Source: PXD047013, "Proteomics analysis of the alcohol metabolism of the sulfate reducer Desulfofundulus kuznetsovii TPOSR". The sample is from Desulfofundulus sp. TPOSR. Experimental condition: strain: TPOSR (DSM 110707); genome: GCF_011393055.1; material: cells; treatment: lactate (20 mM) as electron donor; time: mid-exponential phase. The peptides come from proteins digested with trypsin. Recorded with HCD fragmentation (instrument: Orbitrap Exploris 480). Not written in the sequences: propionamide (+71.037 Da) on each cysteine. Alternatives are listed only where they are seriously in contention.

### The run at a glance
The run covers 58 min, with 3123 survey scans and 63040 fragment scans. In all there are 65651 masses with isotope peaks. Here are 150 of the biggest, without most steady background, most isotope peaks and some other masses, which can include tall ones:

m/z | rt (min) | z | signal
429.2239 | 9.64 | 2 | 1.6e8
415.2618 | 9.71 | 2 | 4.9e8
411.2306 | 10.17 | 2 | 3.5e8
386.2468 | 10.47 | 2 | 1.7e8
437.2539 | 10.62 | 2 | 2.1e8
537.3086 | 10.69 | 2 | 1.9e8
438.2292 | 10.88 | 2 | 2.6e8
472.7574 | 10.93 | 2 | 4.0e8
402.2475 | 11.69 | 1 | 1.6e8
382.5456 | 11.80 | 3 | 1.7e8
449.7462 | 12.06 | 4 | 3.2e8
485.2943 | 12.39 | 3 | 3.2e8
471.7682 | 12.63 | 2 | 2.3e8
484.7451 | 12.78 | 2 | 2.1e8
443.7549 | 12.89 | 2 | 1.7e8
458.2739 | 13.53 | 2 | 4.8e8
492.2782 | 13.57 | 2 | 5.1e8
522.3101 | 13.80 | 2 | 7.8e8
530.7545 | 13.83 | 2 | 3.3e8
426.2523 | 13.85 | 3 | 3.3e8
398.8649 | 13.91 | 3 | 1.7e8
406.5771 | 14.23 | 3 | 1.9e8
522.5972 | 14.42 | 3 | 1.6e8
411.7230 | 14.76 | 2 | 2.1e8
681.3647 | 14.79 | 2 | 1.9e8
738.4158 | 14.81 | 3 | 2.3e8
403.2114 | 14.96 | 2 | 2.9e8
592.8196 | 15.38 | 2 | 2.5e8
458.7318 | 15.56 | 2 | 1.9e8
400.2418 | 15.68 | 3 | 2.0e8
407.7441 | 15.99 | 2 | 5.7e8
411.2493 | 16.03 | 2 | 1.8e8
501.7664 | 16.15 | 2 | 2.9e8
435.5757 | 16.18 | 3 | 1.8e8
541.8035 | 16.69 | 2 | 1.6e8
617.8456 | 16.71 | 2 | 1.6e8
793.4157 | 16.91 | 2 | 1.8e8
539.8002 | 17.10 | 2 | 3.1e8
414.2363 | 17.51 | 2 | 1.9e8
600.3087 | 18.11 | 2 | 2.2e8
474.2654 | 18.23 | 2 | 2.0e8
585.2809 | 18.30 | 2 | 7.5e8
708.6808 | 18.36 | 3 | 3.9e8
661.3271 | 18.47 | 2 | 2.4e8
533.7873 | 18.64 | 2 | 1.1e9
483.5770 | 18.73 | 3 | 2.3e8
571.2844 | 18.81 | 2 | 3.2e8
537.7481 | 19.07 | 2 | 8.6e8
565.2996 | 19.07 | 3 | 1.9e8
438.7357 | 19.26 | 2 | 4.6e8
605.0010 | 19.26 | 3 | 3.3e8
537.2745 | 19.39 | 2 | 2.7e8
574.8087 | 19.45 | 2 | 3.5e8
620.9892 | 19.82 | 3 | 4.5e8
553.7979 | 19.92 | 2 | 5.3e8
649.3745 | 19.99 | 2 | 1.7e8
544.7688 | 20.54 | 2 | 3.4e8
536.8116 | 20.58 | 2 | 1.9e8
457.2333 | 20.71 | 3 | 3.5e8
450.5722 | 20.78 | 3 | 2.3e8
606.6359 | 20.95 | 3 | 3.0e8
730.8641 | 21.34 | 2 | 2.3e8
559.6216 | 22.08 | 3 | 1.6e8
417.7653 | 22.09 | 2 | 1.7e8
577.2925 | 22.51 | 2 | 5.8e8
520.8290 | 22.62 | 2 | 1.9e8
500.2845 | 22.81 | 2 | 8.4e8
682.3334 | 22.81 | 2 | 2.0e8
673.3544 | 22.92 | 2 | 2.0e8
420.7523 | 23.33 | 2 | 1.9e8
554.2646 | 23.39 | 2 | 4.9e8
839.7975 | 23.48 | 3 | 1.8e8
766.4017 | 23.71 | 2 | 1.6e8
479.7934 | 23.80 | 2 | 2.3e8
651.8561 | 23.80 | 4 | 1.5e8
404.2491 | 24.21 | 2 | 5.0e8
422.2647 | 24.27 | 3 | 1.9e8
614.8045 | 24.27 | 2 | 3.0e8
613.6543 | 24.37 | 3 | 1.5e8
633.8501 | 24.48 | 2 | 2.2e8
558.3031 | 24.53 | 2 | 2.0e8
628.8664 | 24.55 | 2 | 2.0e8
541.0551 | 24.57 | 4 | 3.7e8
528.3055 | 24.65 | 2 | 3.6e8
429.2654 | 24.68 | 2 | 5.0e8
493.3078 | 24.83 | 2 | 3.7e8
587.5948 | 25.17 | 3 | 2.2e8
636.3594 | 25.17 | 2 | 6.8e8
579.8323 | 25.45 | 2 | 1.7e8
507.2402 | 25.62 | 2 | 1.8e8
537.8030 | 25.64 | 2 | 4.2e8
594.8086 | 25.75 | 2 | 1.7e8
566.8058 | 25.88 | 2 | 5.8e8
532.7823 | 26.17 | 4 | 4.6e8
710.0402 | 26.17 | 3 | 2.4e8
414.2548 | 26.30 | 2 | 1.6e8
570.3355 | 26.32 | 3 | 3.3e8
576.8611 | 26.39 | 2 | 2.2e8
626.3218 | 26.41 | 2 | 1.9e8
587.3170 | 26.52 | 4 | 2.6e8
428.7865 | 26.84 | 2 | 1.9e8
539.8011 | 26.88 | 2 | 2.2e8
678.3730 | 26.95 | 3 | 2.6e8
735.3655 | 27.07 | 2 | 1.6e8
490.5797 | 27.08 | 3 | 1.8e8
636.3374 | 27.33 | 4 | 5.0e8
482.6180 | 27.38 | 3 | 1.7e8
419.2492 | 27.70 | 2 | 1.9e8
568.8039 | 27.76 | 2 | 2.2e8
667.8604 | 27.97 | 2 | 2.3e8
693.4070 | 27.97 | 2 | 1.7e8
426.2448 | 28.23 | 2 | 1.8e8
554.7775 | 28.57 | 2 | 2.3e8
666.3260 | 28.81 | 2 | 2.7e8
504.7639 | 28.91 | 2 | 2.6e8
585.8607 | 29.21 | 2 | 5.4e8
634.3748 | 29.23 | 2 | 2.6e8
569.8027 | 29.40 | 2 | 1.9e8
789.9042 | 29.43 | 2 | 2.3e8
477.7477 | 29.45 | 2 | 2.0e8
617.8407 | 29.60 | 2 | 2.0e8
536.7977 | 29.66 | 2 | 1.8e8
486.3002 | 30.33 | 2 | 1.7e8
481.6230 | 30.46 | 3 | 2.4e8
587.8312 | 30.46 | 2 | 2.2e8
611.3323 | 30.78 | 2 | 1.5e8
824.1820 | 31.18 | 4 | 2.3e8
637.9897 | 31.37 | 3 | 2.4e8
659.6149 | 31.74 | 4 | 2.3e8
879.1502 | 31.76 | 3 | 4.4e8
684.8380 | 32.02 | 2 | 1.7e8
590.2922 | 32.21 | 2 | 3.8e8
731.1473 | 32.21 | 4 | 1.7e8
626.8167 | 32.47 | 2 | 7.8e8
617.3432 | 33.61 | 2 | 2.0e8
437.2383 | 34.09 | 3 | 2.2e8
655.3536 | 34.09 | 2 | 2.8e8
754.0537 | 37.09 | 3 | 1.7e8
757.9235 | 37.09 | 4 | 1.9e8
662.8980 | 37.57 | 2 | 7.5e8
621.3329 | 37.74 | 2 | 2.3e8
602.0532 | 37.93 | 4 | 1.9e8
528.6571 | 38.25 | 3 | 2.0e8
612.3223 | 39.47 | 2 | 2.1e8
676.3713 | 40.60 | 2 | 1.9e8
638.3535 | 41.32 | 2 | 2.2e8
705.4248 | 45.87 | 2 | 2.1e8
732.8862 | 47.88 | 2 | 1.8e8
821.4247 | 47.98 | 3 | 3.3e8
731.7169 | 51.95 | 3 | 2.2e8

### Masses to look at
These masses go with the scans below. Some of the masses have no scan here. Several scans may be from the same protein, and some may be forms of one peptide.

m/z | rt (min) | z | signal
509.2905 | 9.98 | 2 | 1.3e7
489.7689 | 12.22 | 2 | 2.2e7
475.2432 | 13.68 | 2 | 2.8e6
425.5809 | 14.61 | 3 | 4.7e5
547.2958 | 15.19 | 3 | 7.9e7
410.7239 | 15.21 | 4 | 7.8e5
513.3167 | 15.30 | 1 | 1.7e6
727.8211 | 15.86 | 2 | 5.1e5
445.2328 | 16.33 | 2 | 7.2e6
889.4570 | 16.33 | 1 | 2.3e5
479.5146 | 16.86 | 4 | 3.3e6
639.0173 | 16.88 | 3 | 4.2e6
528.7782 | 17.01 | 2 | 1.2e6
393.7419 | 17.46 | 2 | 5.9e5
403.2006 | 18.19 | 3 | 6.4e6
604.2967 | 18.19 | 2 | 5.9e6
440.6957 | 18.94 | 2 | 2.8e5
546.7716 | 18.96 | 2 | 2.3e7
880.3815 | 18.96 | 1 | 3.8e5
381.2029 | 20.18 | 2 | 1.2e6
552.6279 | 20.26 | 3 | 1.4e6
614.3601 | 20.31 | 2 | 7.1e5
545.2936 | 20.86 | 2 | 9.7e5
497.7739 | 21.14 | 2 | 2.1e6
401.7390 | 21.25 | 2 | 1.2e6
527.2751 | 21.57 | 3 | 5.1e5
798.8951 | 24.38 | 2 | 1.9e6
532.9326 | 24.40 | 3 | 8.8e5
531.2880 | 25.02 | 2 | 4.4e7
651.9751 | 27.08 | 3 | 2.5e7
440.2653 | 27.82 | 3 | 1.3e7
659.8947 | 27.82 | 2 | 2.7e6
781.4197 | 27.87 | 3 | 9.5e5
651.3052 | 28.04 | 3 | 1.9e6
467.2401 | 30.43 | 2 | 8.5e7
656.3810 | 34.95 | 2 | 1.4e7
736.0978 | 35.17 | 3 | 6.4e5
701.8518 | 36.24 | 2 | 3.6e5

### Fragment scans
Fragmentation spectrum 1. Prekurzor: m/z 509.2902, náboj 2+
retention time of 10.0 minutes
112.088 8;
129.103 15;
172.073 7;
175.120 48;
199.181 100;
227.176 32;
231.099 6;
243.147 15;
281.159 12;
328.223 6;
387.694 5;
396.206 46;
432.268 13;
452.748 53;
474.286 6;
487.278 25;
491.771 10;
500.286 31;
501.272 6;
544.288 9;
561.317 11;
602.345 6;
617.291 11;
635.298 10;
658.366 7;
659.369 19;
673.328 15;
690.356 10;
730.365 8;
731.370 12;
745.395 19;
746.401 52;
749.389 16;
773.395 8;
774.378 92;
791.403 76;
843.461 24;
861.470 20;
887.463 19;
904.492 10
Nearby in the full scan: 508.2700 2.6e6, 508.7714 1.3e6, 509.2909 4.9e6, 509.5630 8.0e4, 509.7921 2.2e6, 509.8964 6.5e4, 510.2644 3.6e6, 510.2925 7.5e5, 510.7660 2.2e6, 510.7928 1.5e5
Proposed sequence: IITEETRR
Confidence in the match: good, 90%
Peak assignments:
- a2+, 199.181
- y6-NH3+, 774.378
- y6+, 791.403
- y7++, 452.748
- y1+, 175.120
- y6++, 396.206
- b2+, 227.176
- precursor-H2O++, 500.286
- b7+, 843.461
- y7-NH3+, 887.463
- y5-NH3+, 673.328
- y3+, 432.268
- y4++, 281.159
- y4+, 561.317
- y5+, 690.356
- y7+, 904.492
- y4-NH3+, 544.288
- immonium R-NH3, 112.088
- y6-H2O+, 773.395
- b3+, 328.223
- int TE, 231.099
- y6-NH3++, 387.694

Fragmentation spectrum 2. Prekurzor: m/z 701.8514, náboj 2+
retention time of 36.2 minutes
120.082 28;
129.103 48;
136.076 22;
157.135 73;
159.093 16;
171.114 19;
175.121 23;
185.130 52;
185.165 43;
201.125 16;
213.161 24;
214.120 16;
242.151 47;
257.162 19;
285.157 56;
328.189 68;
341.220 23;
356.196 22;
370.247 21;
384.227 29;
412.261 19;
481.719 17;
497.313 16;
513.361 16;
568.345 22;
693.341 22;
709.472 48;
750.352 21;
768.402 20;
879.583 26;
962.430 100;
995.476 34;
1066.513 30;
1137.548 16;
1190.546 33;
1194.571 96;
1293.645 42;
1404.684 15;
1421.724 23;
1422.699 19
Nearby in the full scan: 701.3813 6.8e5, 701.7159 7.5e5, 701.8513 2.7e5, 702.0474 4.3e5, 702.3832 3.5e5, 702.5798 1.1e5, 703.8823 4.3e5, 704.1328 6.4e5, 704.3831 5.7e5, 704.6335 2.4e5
Proposed sequence: IVDLPDLTDMDR
Confidence in the match: good, 90%
Peak assignments:
- y8+, 962.430
- b3+, 328.189
- a2+, 185.165
- y10+, 1190.546
- b2+, 213.161
- y1+, 175.121
- precursor-NH3++, 693.341
- y6+, 750.352
- y8++, 481.719
Looks chimeric with: LAGGVAVIQVGAATETEMKEK [z=3] - b2+ 185.130, b3+ 242.151, b7+ 568.345, y8+ 995.476, y9+ 1066.513, y10+ 1137.548, y11+ 1194.571, y12+ 1293.645

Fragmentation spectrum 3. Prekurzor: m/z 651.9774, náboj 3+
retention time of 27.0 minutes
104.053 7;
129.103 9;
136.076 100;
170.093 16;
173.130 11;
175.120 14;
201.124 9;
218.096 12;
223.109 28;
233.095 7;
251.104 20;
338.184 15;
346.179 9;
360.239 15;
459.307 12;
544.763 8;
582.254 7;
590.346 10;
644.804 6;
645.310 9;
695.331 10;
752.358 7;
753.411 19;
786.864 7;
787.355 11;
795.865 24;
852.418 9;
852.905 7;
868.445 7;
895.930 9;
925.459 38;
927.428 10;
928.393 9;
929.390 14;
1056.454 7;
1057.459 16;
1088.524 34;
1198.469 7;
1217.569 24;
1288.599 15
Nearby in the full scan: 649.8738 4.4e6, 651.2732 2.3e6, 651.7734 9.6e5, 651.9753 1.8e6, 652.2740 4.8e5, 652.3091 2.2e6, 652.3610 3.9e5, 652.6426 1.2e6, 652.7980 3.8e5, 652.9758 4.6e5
Proposed sequence: YSISNTAEYGDYMVGKR
Confidence in the match: firm, 99%
Peak assignments:
- immonium Y, 136.076
- y8+, 925.459
- y9+, 1088.524
- a2+, 223.109
- y10+, 1217.569
- y14++, 795.865
- b2+, 251.104
- y6+, 753.411
- y3+, 360.239
- y11+, 1288.599
- y1+, 175.120
- y4+, 459.307
- y14-NH3++, 787.355
- int SI-CO, 173.130
- y12++, 695.331
- y5+, 590.346
- y15++, 852.418
- y11++ M+1, 645.310
- y16++, 895.930
- b3-H2O+, 346.179
- int SI, 201.124
- y9++, 544.763
- y13++, 752.358
- b2-H2O+, 233.095
- y7+, 868.445
- y14-H2O++, 786.864
- immonium M, 104.053
- y11++, 644.804

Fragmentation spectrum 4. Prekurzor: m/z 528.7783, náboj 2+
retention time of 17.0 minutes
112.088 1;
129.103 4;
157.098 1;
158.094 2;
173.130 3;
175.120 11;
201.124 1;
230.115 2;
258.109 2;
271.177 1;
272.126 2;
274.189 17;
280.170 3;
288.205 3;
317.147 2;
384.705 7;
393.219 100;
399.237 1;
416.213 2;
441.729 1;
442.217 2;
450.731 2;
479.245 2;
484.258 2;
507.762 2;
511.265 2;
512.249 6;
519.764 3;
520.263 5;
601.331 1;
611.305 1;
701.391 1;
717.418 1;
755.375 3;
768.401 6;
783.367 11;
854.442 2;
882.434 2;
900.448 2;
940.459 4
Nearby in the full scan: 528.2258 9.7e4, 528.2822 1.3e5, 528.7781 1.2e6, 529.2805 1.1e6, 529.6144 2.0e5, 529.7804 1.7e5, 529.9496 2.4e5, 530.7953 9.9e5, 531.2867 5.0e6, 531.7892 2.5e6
Proposed sequence: VGDPEREVR
Confidence in the match: firm, 99%
Peak assignments:
- y6++, 393.219
- y2+, 274.189
- b7+, 783.367
- y1+, 175.120
- y6-NH3++, 384.705
- y6-NH3+, 768.401
- int PERE, 512.249
- precursor-NH3++, 520.263
- y8-NH3+, 940.459
- a2+, 129.103
- a7+, 755.375
- y4++, 280.170
- b8+, 882.434
- b3+, 272.126
- y8++, 479.245
- y7+, 900.448
- y7++, 450.731
- a8+, 854.442
- y7-NH3++, 442.217
- y1-NH3+, 158.094
- y7-H2O++, 441.729
- immonium R-NH3, 112.088
- b2+, 157.098

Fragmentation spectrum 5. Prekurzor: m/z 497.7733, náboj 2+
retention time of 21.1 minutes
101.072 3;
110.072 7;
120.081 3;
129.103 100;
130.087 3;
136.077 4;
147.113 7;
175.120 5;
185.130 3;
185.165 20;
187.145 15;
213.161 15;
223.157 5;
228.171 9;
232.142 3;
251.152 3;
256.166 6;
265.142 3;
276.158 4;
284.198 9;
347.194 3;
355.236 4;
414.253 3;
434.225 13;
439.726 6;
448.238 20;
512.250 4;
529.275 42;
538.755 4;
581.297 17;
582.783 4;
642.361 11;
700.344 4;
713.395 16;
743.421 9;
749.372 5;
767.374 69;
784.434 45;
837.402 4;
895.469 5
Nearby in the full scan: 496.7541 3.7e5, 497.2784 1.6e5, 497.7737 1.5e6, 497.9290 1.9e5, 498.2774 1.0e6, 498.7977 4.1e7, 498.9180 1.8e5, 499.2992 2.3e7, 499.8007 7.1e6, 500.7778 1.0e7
Proposed sequence: VKWFSAEK
Confidence in the match: firm, 99%
Peak assignments:
- y1-H2O+, 129.103
- y6+, 767.374
- y7++, 448.238
- y5+, 581.297
- y4+, 434.225
- b2+, 228.171
- y1+, 147.113
- y7-NH3++, 439.726
- y7+, 895.469
- y2+, 276.158
- y1-NH3+, 130.087
- y3+, 347.194
- immonium F, 120.081
- b3+, 414.253

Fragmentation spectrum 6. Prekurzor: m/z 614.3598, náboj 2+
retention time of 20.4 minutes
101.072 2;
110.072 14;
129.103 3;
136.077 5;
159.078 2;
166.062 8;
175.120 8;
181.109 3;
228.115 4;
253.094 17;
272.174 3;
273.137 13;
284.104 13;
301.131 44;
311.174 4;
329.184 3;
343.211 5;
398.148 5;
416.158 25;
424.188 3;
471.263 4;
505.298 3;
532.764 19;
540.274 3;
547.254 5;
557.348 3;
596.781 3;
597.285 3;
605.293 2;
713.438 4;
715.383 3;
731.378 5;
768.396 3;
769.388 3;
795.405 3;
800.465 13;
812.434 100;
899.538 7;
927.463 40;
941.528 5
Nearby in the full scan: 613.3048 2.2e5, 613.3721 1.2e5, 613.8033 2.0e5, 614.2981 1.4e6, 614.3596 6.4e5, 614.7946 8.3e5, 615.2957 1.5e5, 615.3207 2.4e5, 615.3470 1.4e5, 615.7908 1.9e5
Proposed sequence: VTQVSVGPAITR
Confidence in the match: good, 90%
Peak assignments:
- y8+, 800.465
- y1+, 175.120
- y9+, 899.538
- b3-H2O+, 311.174
- y7+, 713.438
- y10-H2O++, 505.298
- y5+, 557.348
- b3+, 329.184
- immonium Q, 101.072
Looks chimeric with: YHDPYYLTR [z=2] - b2+ 301.131, b3+ 416.158, y5+ 715.383, y6+ 812.434, y7+ 927.463

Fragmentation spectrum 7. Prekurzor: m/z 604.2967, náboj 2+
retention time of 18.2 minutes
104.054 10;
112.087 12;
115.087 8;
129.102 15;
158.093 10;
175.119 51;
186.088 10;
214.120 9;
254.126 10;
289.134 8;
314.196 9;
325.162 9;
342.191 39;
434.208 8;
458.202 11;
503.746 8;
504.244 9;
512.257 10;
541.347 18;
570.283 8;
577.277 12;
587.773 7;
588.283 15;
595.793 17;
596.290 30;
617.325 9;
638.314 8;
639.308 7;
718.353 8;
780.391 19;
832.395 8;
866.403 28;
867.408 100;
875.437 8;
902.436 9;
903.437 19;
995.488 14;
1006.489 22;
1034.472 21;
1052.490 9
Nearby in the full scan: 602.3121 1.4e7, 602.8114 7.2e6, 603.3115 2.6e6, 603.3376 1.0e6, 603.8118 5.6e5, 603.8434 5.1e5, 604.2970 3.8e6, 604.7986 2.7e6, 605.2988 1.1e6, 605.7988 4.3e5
Proposed sequence: ANRPMFNAMR
Confidence in the match: firm, 99%
Peak assignments:
- y1+, 175.119
- b3+, 342.191
- y7+, 866.403
- precursor-NH3++, 595.793
- immonium R-NH3, 112.087
- a2+, 158.093
- b2+, 186.088
- immonium M, 104.054
- b3-NH3+, 325.162
- b8+, 902.436
- a3+, 314.196
- y5+, 638.314
- y2-NH3+, 289.134
- b5+, 570.283

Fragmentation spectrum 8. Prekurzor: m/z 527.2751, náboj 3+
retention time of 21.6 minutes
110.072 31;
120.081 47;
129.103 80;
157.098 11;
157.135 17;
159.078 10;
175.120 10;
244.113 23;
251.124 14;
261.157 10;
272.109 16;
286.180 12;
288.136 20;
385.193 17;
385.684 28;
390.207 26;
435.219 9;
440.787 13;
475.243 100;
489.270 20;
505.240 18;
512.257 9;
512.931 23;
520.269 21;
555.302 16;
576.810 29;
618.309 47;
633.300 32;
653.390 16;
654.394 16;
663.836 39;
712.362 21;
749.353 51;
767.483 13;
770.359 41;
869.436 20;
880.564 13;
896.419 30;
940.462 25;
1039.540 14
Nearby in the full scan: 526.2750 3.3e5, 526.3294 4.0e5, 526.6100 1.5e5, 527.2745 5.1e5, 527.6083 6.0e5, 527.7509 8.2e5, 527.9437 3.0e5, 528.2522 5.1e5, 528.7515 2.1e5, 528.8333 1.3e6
Proposed sequence: GVPCLVAVHQN(+0.98)ASGR
Confidence in the match: firm, 98%
Peak assignments:
- y13+++, 475.243
- a2+, 129.103
- y7+, 770.359
- y12++, 663.836
- y6+, 633.300
- immonium H, 110.072
- y11++, 576.810
- y7++, 385.684
- y4+, 390.207
- y9+, 940.462
- y5-H2O++, 244.113
- y10++, 520.269
- y13++, 712.362
- y8+, 869.436
- y5+, 505.240
- int PCL, 385.193
- int PCLVA, 555.302
- int PC, 272.109
- y10+, 1039.540
- b2+, 157.098
- y1+, 175.120
- int AS, 159.078
- y8++, 435.219

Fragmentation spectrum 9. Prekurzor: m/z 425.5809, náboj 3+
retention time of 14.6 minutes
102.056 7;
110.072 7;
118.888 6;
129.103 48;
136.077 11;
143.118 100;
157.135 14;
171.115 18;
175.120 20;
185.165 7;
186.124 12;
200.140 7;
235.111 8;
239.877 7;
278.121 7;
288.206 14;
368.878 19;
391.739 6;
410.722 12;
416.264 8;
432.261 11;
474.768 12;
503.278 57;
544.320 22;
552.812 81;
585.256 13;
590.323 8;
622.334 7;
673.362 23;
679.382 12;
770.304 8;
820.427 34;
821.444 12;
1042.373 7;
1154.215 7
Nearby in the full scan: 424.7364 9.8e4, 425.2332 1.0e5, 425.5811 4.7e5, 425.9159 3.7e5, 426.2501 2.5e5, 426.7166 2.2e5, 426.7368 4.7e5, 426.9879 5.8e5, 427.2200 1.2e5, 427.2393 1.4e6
Proposed sequence: GIVGKFEGSKPR
Confidence in the match: firm, 99%
Peak assignments:
- a2+, 143.118
- y10++, 552.812
- y9++, 503.278
- y7+, 820.427
- y6+, 673.362
- y5+, 544.320
- y1+, 175.120
- y10+++, 368.878
- b2+, 171.115
- int GK, 186.124
- y7++, 410.722
- y8++, 474.768
- int VGKF, 432.261
- immonium E, 102.056

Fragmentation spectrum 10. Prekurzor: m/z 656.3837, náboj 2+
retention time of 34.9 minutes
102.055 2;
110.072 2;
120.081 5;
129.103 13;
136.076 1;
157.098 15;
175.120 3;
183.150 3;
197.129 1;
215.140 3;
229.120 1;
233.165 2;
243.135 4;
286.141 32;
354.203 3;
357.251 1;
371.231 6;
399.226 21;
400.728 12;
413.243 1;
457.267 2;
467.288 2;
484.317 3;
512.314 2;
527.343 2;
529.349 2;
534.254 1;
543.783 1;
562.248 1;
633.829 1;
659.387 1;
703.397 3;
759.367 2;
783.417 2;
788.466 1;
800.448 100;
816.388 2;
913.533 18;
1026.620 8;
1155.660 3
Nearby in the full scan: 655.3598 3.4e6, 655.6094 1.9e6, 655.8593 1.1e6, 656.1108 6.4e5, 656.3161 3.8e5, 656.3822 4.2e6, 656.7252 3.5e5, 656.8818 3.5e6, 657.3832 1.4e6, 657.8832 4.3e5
Proposed sequence: GVEIIPCAGLLR
Confidence in the match: good, 90%
Peak assignments:
- y7+, 800.448
- b3+, 286.141
- b4+, 399.226
- y8+, 913.533
- b2+, 157.098
- a2+, 129.103
- y7++, 400.728
- y9+, 1026.620
- a4+, 371.231
- int EI, 243.135
- y10+, 1155.660
- int EI-CO, 215.140
- y6+, 703.397
- y1+, 175.120
- a5+, 484.317
- b7+, 783.417
- immonium E, 102.055
- y5+, 529.349
- b5+, 512.314
- y8++, 457.267
- int VE, 229.120

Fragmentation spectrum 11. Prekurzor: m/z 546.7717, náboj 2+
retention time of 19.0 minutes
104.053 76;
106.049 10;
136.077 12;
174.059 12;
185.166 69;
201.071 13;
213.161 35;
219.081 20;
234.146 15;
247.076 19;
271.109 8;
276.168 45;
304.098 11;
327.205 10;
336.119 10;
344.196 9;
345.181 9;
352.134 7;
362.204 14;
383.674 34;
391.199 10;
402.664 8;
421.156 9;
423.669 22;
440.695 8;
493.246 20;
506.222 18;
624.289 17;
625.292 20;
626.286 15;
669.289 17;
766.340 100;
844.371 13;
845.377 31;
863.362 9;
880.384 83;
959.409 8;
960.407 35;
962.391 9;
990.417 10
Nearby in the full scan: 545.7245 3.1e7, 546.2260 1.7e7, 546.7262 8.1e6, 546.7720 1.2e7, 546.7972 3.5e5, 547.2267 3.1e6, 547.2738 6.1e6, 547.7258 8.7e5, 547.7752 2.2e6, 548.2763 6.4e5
Proposed sequence: LVNPYDDTR
Confidence in the match: firm, 99%
Peak assignments:
- y6+, 766.340
- y7+, 880.384
- a2+, 185.166
- y2+, 276.168
- b2+, 213.161
- y6++, 383.674
- y4+, 506.222
- y5+, 669.289
- immonium Y, 136.077
- b3+, 327.205
- y3+, 391.199
- y7-NH3+, 863.362
- y7++, 440.695
Looks chimeric with: MDGYMMQSK [z=2] - y2+ 234.146, b2+ 247.076, b3+ 304.098, y3+ 362.204, y4+ 493.246, y5+ 624.289, y7+ 844.371

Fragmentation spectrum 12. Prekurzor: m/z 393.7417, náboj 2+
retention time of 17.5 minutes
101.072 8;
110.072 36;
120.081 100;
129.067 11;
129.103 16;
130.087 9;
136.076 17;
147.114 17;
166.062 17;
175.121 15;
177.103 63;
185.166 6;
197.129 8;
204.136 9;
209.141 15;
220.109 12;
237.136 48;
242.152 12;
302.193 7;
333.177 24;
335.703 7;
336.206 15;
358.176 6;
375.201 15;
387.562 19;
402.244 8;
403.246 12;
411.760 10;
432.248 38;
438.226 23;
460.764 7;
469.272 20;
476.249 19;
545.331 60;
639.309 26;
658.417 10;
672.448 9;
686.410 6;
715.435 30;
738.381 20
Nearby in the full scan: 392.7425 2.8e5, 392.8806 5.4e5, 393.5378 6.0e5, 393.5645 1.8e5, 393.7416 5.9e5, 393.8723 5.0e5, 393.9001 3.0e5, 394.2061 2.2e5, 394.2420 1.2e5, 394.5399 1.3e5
Proposed sequence: AGILVGEK
Confidence in the match: good, 95%
Peak assignments:
- y5+, 545.331
- y4+, 432.248
- y7+, 715.435
- y3+, 333.177
- y1+, 147.114
- y1-H2O+, 129.103
- b3+, 242.152
- b2+, 129.067
- y6+, 658.417
- y1-NH3+, 130.087
- a2+, 101.072
Looks chimeric with: GFVHVYTGNGK [z=3] - y2+ 204.136, y4+ 375.201, y5+ 476.249, y6+ 639.309, y7+ 738.381

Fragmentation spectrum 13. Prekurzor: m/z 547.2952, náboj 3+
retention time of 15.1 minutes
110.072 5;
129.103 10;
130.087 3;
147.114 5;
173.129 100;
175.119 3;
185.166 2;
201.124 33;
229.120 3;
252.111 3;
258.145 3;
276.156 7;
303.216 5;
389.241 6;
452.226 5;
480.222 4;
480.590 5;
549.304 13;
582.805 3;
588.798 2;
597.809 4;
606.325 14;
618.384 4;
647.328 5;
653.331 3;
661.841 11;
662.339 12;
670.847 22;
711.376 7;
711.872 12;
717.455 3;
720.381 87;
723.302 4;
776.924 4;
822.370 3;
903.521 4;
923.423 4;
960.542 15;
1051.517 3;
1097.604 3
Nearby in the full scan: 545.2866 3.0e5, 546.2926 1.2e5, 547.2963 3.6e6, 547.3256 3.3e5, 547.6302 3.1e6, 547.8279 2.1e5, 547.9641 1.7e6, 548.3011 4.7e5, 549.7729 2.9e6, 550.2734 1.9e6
Proposed sequence: SLVENHGGEVTKLEK
Confidence in the match: firm, 99%
Peak assignments:
- a2+, 173.129
- y13++, 720.381
- b2+, 201.124
- y12++, 670.847
- y9+, 960.542
- y11++, 606.325
- y10++, 549.304
- y12-NH3++, 662.339
- y13-NH3++, 711.872
- y12-H2O++, 661.841
- y1-H2O+, 129.103
- y13-H2O++, 711.376
- y2+, 276.156
- y3+, 389.241
- y1+, 147.114
- y13+++, 480.590
- immonium H, 110.072
- y5+, 618.384
- y11-NH3++, 597.809
- y14++, 776.924
- int VENH, 480.222
- b9+, 923.423
- y8+, 903.521
- y2-H2O+, 258.145
- y6+, 717.455
- y10+, 1097.604
- int VE, 229.120
- y1-NH3+, 130.087
- int NH, 252.111

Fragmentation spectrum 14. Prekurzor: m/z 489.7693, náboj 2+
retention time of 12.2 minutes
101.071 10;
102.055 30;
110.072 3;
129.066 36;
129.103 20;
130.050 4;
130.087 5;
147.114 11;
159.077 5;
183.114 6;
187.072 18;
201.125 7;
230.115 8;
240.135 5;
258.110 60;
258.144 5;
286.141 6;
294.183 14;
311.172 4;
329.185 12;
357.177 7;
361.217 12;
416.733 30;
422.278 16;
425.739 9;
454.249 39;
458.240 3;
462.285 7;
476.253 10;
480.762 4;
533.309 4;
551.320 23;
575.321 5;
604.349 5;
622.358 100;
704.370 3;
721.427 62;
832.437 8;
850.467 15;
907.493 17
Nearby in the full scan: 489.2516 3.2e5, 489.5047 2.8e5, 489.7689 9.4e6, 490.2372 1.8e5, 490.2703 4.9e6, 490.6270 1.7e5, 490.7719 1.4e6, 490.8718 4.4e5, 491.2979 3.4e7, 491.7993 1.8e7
Proposed sequence: AGEVAEKFK
Confidence in the match: firm, 99%
Peak assignments:
- y5+, 622.358
- y6+, 721.427
- b3+, 258.110
- y8++, 454.249
- b2+, 129.066
- immonium E, 102.055
- y7-H2O++, 416.733
- y4+, 551.320
- y1-H2O+, 129.103
- int GE, 187.072
- y8+, 907.493
- y3+, 422.278
- y7+, 850.467
- y2+, 294.183
- a4+, 329.185
- y6++, 361.217
- y1+, 147.114
- a2+, 101.071
- int AEKF, 476.253
- y7++, 425.739
- a3+, 230.115
- b4+, 357.177
- int GEV, 286.141
- int GE-CO, 159.077
- y1-NH3+, 130.087
- int EK, 258.144
- y5-H2O+, 604.349
- int EK-H2O, 240.135
- precursor-H2O++, 480.762
- y4-H2O+, 533.309

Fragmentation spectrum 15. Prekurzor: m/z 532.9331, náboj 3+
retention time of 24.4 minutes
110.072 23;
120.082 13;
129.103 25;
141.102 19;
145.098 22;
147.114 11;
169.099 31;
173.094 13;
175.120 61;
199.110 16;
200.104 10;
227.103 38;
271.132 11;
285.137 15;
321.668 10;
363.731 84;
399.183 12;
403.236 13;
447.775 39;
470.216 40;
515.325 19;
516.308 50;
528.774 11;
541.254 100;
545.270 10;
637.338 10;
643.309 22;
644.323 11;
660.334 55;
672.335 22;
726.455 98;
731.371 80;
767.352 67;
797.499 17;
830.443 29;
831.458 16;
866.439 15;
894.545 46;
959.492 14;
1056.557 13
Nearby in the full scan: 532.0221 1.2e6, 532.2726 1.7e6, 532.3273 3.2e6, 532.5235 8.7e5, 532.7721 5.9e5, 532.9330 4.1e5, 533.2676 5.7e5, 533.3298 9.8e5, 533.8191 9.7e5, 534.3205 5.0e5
Proposed sequence: HFNAAPEVAQELDR
Confidence in the match: firm, 99%
Peak assignments:
- b5+, 541.254
- y6+, 731.371
- b7+, 767.352
- y1+, 175.120
- y5+, 660.334
- b4+, 470.216
- b4-NH3++, 227.103
- int AP, 169.099
- y7+, 830.443
- immonium H, 110.072
- y5-NH3+, 643.309
- int AP-CO, 141.102
- b8+, 866.439
- b2+, 285.137
- y8+, 959.492
- y9+, 1056.557
- y3+, 403.236
- immonium F, 120.082
- b3+, 399.183
- b5++, 271.132
- y9++, 528.774
- int AQ, 200.104
- y5-H2O++, 321.668

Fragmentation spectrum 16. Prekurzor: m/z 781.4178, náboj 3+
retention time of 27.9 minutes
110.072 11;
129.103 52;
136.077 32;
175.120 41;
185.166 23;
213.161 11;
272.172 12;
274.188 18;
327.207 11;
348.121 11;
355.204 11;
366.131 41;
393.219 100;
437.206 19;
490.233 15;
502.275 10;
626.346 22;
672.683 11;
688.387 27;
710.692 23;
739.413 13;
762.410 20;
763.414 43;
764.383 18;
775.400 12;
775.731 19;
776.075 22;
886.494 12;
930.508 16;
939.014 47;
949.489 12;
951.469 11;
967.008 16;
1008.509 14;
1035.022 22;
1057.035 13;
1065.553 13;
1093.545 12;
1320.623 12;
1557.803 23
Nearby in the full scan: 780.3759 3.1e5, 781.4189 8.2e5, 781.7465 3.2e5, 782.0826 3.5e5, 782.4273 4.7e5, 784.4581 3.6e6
Compared with scan 11, this peptide measures about 1249.70 Da heavier. The peaks in common include scan 11's b2+ and b3+. Shifted by that mass, divided by the ion's charge: that scan's y6++ to 1008.509 (y17++ here), y7++ to 1065.553 (y18++ here).
Proposed sequence: LVNPYDDTRVLVGDPEREVR
Confidence in the match: good, 90%
Peak assignments:
- y6++, 393.219
- y1+, 175.120
- immonium Y, 136.077
- y5+, 688.387
- y18+++, 710.692
- a2+, 185.166
- b14+, 1557.803
- y11-NH3++, 626.346
- b18++, 1035.022
- precursor-NH3+++, 775.731
- y2+, 274.188
- y17++, 1008.509
- y18-NH3++, 1057.035
- y18++, 1065.553
- precursor-H2O+++, 775.400
- y17+++, 672.683
- y16-NH3++, 951.469
- b3+, 327.207
- b2+, 213.161

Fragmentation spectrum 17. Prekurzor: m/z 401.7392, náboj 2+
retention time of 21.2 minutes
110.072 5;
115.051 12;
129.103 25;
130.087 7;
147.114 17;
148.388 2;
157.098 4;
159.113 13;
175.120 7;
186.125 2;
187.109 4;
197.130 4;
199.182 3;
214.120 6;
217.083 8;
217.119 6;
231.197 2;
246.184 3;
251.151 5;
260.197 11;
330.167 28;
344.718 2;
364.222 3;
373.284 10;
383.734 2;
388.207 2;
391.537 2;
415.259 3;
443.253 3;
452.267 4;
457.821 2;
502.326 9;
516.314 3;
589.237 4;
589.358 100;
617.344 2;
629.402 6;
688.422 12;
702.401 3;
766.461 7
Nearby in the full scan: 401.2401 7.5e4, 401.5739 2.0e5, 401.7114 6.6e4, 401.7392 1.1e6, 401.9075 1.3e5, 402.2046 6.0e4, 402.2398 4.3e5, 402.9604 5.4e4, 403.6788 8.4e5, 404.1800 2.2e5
Proposed sequence: GGVSELIK
Confidence in the match: firm, 99%
Peak assignments:
- y5+, 589.358
- int SEL, 330.167
- y1-H2O+, 129.103
- y1+, 147.114
- int VS-CO, 159.113
- y6+, 688.422
- b2+, 115.051
- y2+, 260.197
- y3+, 373.284
- y4+, 502.326
- int SE, 217.083
- y1-NH3+, 130.087
- b3+, 214.120
- int VS, 187.109
- int GV, 157.098
- int SELI, 443.253
- y7-H2O++, 364.222
- a3+, 186.125
- y6++, 344.718

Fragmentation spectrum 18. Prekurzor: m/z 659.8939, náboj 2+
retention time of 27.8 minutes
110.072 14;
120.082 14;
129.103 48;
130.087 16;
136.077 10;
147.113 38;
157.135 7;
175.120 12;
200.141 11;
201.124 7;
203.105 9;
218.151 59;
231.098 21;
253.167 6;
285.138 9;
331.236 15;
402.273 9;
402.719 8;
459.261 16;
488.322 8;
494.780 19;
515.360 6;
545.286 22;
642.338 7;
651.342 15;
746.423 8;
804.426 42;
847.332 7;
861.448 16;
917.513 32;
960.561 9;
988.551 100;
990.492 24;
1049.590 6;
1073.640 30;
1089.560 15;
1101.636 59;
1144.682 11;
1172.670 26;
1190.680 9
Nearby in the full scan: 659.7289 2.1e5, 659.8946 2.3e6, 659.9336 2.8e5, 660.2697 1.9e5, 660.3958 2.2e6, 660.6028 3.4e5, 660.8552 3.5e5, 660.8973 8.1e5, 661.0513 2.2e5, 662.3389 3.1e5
Proposed sequence: IREIYELAIAK
Confidence in the match: firm, 99%
Peak assignments:
- b8+, 988.551
- y2+, 218.151
- b9+, 1101.636
- y1-H2O+, 129.103
- b6+, 804.426
- y1+, 147.113
- b7+, 917.513
- a9+, 1073.640
- b10+, 1172.670
- b8++, 494.780
- b7++, 459.261
- y1-NH3+, 130.087
- y3+, 331.236
- a10+, 1144.682
- y2-H2O+, 200.141
- immonium Y, 136.077
- y4+, 402.273
- a8+, 960.561
- b6++, 402.719
- y2-NH3+, 201.124
- y5+, 515.360
- b2-NH3+, 253.167
- y9+, 1049.590

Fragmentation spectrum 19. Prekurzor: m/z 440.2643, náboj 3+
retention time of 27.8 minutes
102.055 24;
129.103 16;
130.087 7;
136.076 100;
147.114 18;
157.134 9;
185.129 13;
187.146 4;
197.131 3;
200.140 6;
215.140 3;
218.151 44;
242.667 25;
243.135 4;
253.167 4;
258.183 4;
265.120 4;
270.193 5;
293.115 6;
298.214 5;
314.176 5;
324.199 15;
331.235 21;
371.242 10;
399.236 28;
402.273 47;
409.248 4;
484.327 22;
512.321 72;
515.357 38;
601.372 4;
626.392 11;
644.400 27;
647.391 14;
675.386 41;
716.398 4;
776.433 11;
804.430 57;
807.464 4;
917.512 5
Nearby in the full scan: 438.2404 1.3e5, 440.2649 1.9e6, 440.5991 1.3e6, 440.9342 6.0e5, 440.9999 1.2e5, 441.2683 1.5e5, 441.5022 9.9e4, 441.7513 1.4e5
Same neutral mass as scan 18, in a different charge state and at about the same time. Shared peaks include that scan's b6+, b7+, y1+, y2+, y3+, y4+ and y5+.
Proposed sequence: IREIYELAIAK
Confidence in the match: firm, 99%
Peak assignments:
- immonium Y, 136.076
- b4+, 512.321
- b6+, 804.430
- y4+, 402.273
- y2+, 218.151
- b5+, 675.386
- y5+, 515.357
- b3+, 399.236
- y6+, 644.400
- immonium E, 102.055
- a4+, 484.327
- y3+, 331.235
- y1+, 147.114
- y1-H2O+, 129.103
- a5+, 647.391
- int LA, 185.129
- a6+, 776.433
- y6-H2O+, 626.392
- a3+, 371.242
- int LA-CO, 157.134
- y1-NH3+, 130.087
- int YE, 293.115
- y2-H2O+, 200.140
- int LAI, 298.214
- b7+, 917.512
- b2+, 270.193
- y7+, 807.464
- int EI, 243.135
- int YE-CO, 265.120
- y5++, 258.183
- b2-NH3+, 253.167
- int EI-CO, 215.140

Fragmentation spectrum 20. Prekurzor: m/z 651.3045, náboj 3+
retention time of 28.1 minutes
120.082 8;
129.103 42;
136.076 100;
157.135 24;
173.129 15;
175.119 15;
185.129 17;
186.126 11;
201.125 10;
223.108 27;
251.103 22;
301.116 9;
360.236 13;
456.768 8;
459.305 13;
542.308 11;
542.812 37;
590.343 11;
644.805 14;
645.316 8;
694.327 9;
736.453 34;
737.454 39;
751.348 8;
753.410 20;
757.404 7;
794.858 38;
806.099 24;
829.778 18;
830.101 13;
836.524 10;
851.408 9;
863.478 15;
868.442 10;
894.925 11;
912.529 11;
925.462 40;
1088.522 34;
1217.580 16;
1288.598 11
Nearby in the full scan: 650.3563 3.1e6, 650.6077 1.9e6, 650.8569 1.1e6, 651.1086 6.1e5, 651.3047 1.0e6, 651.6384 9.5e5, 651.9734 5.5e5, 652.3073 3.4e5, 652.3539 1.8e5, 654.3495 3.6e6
Proposed sequence: YSISNT(-18.01)AEYGDYM(+15.99)VGKR
Confidence in the match: tentative, 40%
Close rivals: YSISNTAEYGD(-18.01)YM(+15.99)VGKR, speculative, 25%; YSISNTAE(-18.01)YGDYM(+15.99)VGKR, speculative, 20%
Peak assignments, taking the likeliest candidate:
- immonium Y, 136.076
- y14++, 794.858
- a2+, 223.108
- b2+, 251.103
- y1+, 175.119
- y3+, 360.236
- y4+, 459.305
- y16++, 894.925
- y15++, 851.408
- y12++, 694.327
- y13++, 751.348

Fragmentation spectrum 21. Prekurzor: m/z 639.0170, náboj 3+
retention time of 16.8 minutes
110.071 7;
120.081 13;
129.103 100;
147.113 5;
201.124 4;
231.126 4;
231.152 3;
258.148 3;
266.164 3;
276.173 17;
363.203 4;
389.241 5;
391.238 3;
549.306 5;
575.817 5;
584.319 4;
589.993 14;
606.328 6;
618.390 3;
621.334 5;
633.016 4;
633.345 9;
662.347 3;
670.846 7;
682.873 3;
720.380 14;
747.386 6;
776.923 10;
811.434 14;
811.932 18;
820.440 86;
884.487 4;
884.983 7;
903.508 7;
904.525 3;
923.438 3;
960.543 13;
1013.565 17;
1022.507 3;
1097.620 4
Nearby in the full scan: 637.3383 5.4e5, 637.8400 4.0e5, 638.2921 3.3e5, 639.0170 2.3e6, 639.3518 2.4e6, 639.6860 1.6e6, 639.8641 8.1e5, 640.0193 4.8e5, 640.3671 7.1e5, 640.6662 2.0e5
Relative to scan 13, this peptide measures about 275.17 Da heavier. The peaks in common include that scan's y5+, y8+, y9+, y10++, y11++, y12++, y13++ and y14++.
Proposed sequence: FKSLVENHGGEVTKLEK
Confidence in the match: firm, 99%
Peak assignments:
- y1-H2O+, 129.103
- b15++, 820.440
- b15-NH3++, 811.932
- b2+, 276.173
- y16+++, 589.993
- b15-H2O++, 811.434
- y13++, 720.380
- immonium F, 120.081
- y9+, 960.543
- y14++, 776.923
- precursor-NH3+++, 633.345
- y16++ M+1, 884.983
- immonium H, 110.071
- y12++, 670.846
- y8+, 903.508
- y11++, 606.328
- y1+, 147.113
- y3+, 389.241
- y10++, 549.306
- int SL, 201.124
- precursor-H2O+++, 633.016
- b3+, 363.203
- y16++, 884.487
- y5+, 618.390
- y2-H2O+, 258.148

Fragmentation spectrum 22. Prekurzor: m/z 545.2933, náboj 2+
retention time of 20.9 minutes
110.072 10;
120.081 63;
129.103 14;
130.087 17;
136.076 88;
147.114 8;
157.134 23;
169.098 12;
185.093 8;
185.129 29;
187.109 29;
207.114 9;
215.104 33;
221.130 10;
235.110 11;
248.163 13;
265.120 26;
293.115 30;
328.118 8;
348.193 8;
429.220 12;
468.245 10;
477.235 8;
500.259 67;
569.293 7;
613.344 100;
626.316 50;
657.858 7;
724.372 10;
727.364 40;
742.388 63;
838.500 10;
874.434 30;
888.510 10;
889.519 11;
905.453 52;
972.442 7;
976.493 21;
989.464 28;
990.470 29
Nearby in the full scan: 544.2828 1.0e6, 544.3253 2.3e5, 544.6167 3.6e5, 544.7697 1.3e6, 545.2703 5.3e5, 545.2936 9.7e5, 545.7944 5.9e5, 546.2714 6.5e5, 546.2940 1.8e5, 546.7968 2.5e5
Proposed sequence: LAYEIAH(+15.99)TR
Confidence in the match: fair, 70%
Peak assignments:
- y5+, 613.344
- immonium Y, 136.076
- y4+, 500.259
- y6+, 742.388
- y7+, 905.453
- int YE, 293.115
- b2+, 185.129
- int YE-CO, 265.120
- a2+, 157.134
- y8+, 976.493
- y3+, 429.220
- int AY, 235.110
- immonium H, 110.072
- y6-H2O+, 724.372
- int AY-CO, 207.114
- b3+, 348.193
- b4+, 477.235

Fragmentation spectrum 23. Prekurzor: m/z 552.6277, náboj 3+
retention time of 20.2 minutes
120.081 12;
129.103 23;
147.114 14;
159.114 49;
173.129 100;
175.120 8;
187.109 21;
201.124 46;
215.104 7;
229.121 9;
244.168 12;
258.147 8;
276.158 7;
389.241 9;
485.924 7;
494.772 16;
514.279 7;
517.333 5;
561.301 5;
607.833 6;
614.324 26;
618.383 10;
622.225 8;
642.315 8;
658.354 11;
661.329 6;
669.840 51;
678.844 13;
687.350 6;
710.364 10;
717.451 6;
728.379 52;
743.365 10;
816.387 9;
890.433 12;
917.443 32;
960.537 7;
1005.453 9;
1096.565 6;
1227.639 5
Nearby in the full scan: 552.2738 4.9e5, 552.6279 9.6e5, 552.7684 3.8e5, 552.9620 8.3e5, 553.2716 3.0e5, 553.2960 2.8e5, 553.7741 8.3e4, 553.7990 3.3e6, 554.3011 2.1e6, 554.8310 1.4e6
Relative to scan 13, the neutral mass is about 16.00 Da heavier. Recurring here: scan 13's b2+, y1+, y2+, y3+, y5+, y6+ and y9+. Shifted by that mass, divided by the ion's charge: that scan's y11++ to 614.324, y12++ to 678.844, y13++ to 728.379, y13+++ to 485.924.
Proposed sequence: SLVENH(+15.99)GGEVTKLEK
Confidence in the match: fair, 75%
Peak assignments:
- a2+, 173.129
- y13++, 728.379
- y12-H2O++, 669.840
- b2+, 201.124
- y11++, 614.324
- y1-H2O+, 129.103
- y1+, 147.114
- y12++, 678.844
- y5+, 618.383
- y3+, 389.241
- int VE, 229.121
- y2-H2O+, 258.147
- y13+++, 485.924
- y2+, 276.158
- y9+, 960.537
- y10-NH3+, 1096.565
- y6+, 717.451
- y11+, 1227.639
- y4+, 517.333

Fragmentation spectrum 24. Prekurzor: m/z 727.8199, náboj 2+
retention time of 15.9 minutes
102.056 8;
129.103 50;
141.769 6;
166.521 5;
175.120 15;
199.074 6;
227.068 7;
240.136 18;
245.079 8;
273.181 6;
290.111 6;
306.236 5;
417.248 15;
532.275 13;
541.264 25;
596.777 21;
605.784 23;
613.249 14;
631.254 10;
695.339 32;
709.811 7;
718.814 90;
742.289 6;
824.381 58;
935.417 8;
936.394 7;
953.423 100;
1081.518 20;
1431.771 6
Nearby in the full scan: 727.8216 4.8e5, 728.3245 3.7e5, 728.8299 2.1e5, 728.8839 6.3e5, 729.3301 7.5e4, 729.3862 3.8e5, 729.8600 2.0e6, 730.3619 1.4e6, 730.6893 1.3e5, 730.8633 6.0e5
Proposed sequence: DEEKEEYDLER
Confidence in the match: firm, 99%
Peak assignments:
- y7+, 953.423
- precursor-H2O++, 718.814
- y6+, 824.381
- y5+, 695.339
- y8++, 541.264
- y9++, 605.784
- y9-H2O++, 596.777
- y8+, 1081.518
- y3+, 417.248
- y1+, 175.120
- b5-H2O+, 613.249
- y4+, 532.275
- b5+, 631.254
- b2+, 245.079
- y7-H2O+, 935.417
- immonium E, 102.056
- b2-H2O+, 227.068
- y7-NH3+, 936.394
- b6-H2O+, 742.289

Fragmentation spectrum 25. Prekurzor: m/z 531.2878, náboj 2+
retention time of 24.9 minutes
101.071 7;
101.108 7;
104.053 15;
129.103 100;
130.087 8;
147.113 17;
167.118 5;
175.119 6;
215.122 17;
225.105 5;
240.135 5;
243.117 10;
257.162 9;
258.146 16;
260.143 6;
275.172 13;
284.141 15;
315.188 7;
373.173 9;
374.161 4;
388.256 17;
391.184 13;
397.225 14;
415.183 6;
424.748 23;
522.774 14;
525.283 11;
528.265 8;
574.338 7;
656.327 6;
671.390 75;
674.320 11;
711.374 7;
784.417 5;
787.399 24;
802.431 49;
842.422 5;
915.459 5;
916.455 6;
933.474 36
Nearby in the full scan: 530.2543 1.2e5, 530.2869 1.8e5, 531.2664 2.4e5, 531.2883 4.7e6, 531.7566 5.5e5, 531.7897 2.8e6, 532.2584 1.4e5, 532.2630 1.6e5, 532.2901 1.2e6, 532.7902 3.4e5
Proposed sequence: KMMPWLQK
Confidence in the match: firm, 99%
Peak assignments:
- y1-H2O+, 129.103
- y5+, 671.390
- y6+, 802.431
- y7+, 933.474
- b6+, 787.399
- y3+, 388.256
- y1+, 147.113
- y2-NH3+, 258.146
- int PW, 284.141
- immonium M, 104.053
- int PWL, 397.225
- precursor-NH3++, 522.774
- b3+, 391.184
- y2+, 275.172
- b5+, 674.320
- int PWLQ, 525.283
- b2-NH3+, 243.117
- y2-H2O+, 257.162
- b3-H2O+, 373.173
- y1-NH3+, 130.087
- int MPWL, 528.265
- y4+, 574.338
- immonium Q, 101.071
- a1+, 101.108
- y7-NH3+, 916.455
- int MPW, 415.183
- b2+, 260.143
- b7+, 915.459
- b3-NH3+, 374.161

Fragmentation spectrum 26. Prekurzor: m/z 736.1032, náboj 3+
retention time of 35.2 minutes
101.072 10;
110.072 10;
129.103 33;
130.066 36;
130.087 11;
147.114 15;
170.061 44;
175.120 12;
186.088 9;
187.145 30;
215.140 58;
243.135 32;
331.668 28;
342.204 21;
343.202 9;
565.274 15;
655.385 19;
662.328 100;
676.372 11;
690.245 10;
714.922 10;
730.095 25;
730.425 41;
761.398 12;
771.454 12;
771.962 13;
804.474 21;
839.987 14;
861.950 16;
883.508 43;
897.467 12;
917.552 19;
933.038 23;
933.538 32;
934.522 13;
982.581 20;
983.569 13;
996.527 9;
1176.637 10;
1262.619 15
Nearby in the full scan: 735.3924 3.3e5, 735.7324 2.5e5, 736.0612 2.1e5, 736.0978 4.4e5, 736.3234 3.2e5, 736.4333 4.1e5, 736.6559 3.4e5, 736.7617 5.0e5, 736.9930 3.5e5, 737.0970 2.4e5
Proposed sequence: EIVVSHLVNGQIIKEWTIK
Confidence in the match: good, 90%
Peak assignments:
- a2+, 215.140
- y15++, 883.508
- precursor-NH3+++, 730.425
- y1-H2O+, 129.103
- y16++ M+1, 933.538
- b2+, 243.135
- precursor-H2O+++, 730.095
- y16++, 933.038
- b3+, 342.204
- y6+, 804.474
- y17++, 982.581
- y17+++, 655.385
- y7+, 917.552
- y1+, 147.114
- y14++, 839.987
- y13++ M+1, 771.962
- y13++, 771.454
- y1-NH3+, 130.087
- y5+, 676.372
- immonium Q, 101.072
- y12++, 714.922
- immonium H, 110.072
- b11+, 1176.637
- int GQ, 186.088

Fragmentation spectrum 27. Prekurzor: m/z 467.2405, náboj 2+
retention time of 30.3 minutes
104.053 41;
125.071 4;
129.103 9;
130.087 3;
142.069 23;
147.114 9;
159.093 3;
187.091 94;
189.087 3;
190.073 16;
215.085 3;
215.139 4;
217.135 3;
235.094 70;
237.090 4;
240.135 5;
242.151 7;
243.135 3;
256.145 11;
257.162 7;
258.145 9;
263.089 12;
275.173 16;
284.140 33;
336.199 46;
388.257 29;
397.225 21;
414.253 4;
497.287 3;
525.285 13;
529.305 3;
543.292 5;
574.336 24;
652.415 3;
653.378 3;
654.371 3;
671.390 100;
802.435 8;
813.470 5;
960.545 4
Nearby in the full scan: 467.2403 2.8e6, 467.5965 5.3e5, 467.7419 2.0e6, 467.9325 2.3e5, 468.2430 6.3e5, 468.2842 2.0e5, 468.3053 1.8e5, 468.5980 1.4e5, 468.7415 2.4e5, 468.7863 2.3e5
Compared with scan 25, this peptide measures about 128.09 Da lighter. Shared peaks include scan 25's y1+, y2+, y3+, y4+, y5+ and y6+. Shifted by that mass: scan 25's b3+ to 263.089 (b2+ here).
Proposed sequence: MMPWLQK
Confidence in the match: firm, 99%
Peak assignments:
- y5+, 671.390
- a2+, 235.094
- y5++, 336.199
- immonium M, 104.053
- int PW, 284.140
- y3+, 388.257
- y4+, 574.336
- int PWL, 397.225
- y2+, 275.173
- int PWLQ, 525.285
- b2+, 263.089
- int PW-CO, 256.145
- y2-NH3+, 258.145
- y1-H2O+, 129.103
- y1+, 147.114
- y6+, 802.435
- y2-H2O+, 257.162
- int LQ, 242.151
- y1-NH3+, 130.087
- immonium W, 159.093

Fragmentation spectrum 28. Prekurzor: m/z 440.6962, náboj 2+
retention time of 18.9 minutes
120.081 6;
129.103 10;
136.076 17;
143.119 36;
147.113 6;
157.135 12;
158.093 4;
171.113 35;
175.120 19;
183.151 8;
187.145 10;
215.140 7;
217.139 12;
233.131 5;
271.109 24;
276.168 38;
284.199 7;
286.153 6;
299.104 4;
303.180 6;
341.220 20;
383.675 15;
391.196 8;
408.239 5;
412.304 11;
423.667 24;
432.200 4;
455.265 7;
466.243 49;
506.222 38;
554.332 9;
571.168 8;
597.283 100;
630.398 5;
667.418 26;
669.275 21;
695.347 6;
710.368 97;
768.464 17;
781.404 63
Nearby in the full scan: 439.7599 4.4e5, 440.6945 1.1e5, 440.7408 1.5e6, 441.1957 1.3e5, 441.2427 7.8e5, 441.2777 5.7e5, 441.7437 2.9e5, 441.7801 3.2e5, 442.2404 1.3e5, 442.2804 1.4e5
Relative to scan 11, the neutral mass is about 212.15 Da lighter. The two peak together, so the shorter may have broken off the longer in the ion source. Shared peaks include that scan's y2+, y3+, y4+ and y6++.
Proposed sequence: NPYDDTR
Confidence in the match: firm, 99%
Peak assignments:
- y2+, 276.168
- y4+, 506.222
- y1+, 175.120
- immonium Y, 136.076
- y6++, 383.675
- y3+, 391.196
- y1-NH3+, 158.093

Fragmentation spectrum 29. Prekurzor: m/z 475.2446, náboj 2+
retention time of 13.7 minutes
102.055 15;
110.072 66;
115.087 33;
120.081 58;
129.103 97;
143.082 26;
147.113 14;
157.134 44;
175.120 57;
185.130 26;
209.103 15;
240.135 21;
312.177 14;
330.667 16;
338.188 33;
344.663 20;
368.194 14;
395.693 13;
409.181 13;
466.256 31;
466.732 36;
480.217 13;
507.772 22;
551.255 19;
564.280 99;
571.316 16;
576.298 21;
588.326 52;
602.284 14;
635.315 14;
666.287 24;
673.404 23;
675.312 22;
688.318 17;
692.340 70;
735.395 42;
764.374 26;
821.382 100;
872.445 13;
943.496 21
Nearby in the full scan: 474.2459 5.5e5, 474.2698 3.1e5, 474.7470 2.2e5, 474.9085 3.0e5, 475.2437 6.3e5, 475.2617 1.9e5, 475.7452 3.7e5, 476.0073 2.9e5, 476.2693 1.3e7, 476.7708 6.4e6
Proposed sequence: KEQPEYR
Confidence in the match: firm, 99%
Peak assignments:
- y6+, 821.382
- y4+, 564.280
- y5+, 692.340
- y1+, 175.120
- precursor-NH3++, 466.732
- y2+, 338.188
- y5-NH3+, 675.312
- b2-H2O+, 240.135
- immonium E, 102.055
- b3-H2O+, 368.194

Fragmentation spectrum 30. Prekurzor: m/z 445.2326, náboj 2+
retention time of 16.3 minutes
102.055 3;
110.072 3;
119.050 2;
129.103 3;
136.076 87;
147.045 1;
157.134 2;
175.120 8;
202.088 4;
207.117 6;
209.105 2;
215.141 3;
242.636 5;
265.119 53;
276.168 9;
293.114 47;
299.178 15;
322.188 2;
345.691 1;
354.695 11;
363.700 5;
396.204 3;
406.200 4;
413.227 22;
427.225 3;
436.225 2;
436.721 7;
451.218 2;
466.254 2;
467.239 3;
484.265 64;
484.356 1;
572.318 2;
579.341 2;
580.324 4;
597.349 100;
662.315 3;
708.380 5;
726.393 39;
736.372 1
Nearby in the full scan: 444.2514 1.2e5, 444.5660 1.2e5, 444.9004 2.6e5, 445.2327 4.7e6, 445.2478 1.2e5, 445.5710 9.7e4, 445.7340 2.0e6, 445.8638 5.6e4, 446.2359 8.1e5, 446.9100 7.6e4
Proposed sequence: YEIAHTR
Confidence in the match: firm, 99%
Peak assignments:
- y5+, 597.349
- immonium Y, 136.076
- y4+, 484.265
- a2+, 265.119
- b2+, 293.114
- y6+, 726.393
- y3+, 413.227
- y5++, 299.178
- y6-H2O++, 354.695
- y2+, 276.168
- y1+, 175.120
- precursor-NH3++, 436.721
- y6-H2O+, 708.380
- y4++, 242.636
- y6++, 363.700
- y5-NH3+, 580.324
- b3+, 406.200
- immonium H, 110.072
- y3-NH3+, 396.204
- immonium E, 102.055
- y4-NH3+, 467.239
- int AH, 209.105
- y5-H2O+, 579.341
- precursor-H2O++, 436.225
- y4-H2O+, 466.254
- int IAH, 322.188

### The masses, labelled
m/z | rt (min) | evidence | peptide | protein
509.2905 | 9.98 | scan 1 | IITEETRR | ilvC
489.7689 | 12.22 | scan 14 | AGEVAEKFK | rpsF
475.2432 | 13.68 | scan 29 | KEQPEYR | Putative GTP cyclohydrolase 1 type 2, NIF3 family (A0A1M6F5F7)
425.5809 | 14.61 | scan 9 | GIVGKFEGSKPR | DNA segregation ATPase FtsK/SpoIIIE, S-DNA-T family (A0A1M6BB59)
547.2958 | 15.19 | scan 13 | SLVENHGGEVTKLEK | rpsF
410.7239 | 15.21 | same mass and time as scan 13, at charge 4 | SLVENHGGEVTKLEK | rpsF
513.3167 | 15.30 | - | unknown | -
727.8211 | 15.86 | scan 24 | DEEKEEYDLER | Putative GTP cyclohydrolase 1 type 2, NIF3 family (A0A1M6F5F7)
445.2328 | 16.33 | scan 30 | YEIAHTR | rpsF
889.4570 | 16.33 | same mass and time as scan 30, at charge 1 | YEIAHTR | rpsF
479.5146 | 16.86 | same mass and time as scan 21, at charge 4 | FKSLVENHGGEVTKLEK | rpsF
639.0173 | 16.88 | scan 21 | FKSLVENHGGEVTKLEK | rpsF
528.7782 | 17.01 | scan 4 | VGDPEREVR | Putative GTP cyclohydrolase 1 type 2, NIF3 family (A0A1M6F5F7)
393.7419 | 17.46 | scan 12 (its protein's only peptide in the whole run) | AGILVGEK | Carboxyl-terminal processing protease (A0A1M6C2D3) (rests on one peptide)
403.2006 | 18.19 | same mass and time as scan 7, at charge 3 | ANRPMFNAMR | a variant or close relative of ilvC
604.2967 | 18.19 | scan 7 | ANRPMFNAMR | a variant or close relative of ilvC
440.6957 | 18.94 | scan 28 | NPYDDTR | Putative GTP cyclohydrolase 1 type 2, NIF3 family (A0A1M6F5F7)
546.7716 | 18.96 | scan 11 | LVNPYDDTR | Putative GTP cyclohydrolase 1 type 2, NIF3 family (A0A1M6F5F7)
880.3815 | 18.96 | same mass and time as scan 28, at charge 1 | NPYDDTR | Putative GTP cyclohydrolase 1 type 2, NIF3 family (A0A1M6F5F7)
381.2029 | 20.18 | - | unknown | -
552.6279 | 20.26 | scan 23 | SLVENH(+15.99)GGEVTKLEK (uncertain) | rpsF, if the peptide is right
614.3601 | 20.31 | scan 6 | VTQVSVGPAITR | DNA segregation ATPase FtsK/SpoIIIE, S-DNA-T family (A0A1M6BB59)
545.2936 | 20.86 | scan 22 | LAYEIAH(+15.99)TR (uncertain) | rpsF, if the peptide is right
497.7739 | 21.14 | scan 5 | VKWFSAEK | Cold shock protein (Beta-ribbon, CspA family) (A0A1M6BYI1)
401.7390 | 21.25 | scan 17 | GGVSELIK | ilvC
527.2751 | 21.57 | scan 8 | GVPCLVAVHQN(+0.98)ASGR | ilvC
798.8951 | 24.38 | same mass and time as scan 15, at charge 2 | HFNAAPEVAQELDR | rpsF
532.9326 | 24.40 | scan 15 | HFNAAPEVAQELDR | rpsF
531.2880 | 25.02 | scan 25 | KMMPWLQK | ilvC
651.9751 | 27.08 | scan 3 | YSISNTAEYGDYMVGKR | ilvC
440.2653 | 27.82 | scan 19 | IREIYELAIAK | Putative GTP cyclohydrolase 1 type 2, NIF3 family (A0A1M6F5F7)
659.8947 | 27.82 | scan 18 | IREIYELAIAK | Putative GTP cyclohydrolase 1 type 2, NIF3 family (A0A1M6F5F7)
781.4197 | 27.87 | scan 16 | LVNPYDDTRVLVGDPEREVR | a variant or close relative of Putative GTP cyclohydrolase 1 type 2, NIF3 family (A0A1M6F5F7)
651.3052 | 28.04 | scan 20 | YSISNT(-18.01)AEYGDYM(+15.99)VGKR (site uncertain) | ilvC
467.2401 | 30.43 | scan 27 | MMPWLQK | ilvC
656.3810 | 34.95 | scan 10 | GVEIIPCAGLLR | Putative GTP cyclohydrolase 1 type 2, NIF3 family (A0A1M6F5F7)
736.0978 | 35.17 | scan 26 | EIVVSHLVNGQIIKEWTIK | NAD(P)-dependent iron-only hydrogenase iron-sulfur protein (A0A1M6EMS8)
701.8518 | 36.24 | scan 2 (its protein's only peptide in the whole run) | IVDLPDLTDMDR | Ribbon-helix-helix protein, CopG family (A0A6N7IQ77) (rests on one peptide)

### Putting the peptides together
- Scans 1, 3, 7, 8, 17, 20, 25 and 27: 7 peptides of Ketol-acid reductoisomerase (NADP(+)) (ilvC, A0A1M6E5V0, Desulfofundulus thermosubterraneus) or of its close relatives.
- Scans 4, 10, 11, 16, 18, 19, 24, 28 and 29: 8 peptides of Putative GTP cyclohydrolase 1 type 2, NIF3 family (SAMN02745219_01371, A0A1M6F5F7, Desulfofundulus thermosubterraneus) or of its close relatives.
- Scans 6 and 9: 2 peptides of DNA segregation ATPase FtsK/SpoIIIE, S-DNA-T family (SAMN02745219_00374, A0A1M6BB59, Desulfofundulus thermosubterraneus). These scans cover residues 304-315 and 728-739 of its 756 residues.
- Scans 13, 14, 15, 21 and 30: 5 peptides of Small ribosomal subunit protein bS6 (rpsF, A0A1M6D3X8, Desulfofundulus thermosubterraneus). These scans cover residues 19-42, 50-56 and 64-77 of its 95 residues. Scans 22 and 23 may belong here too.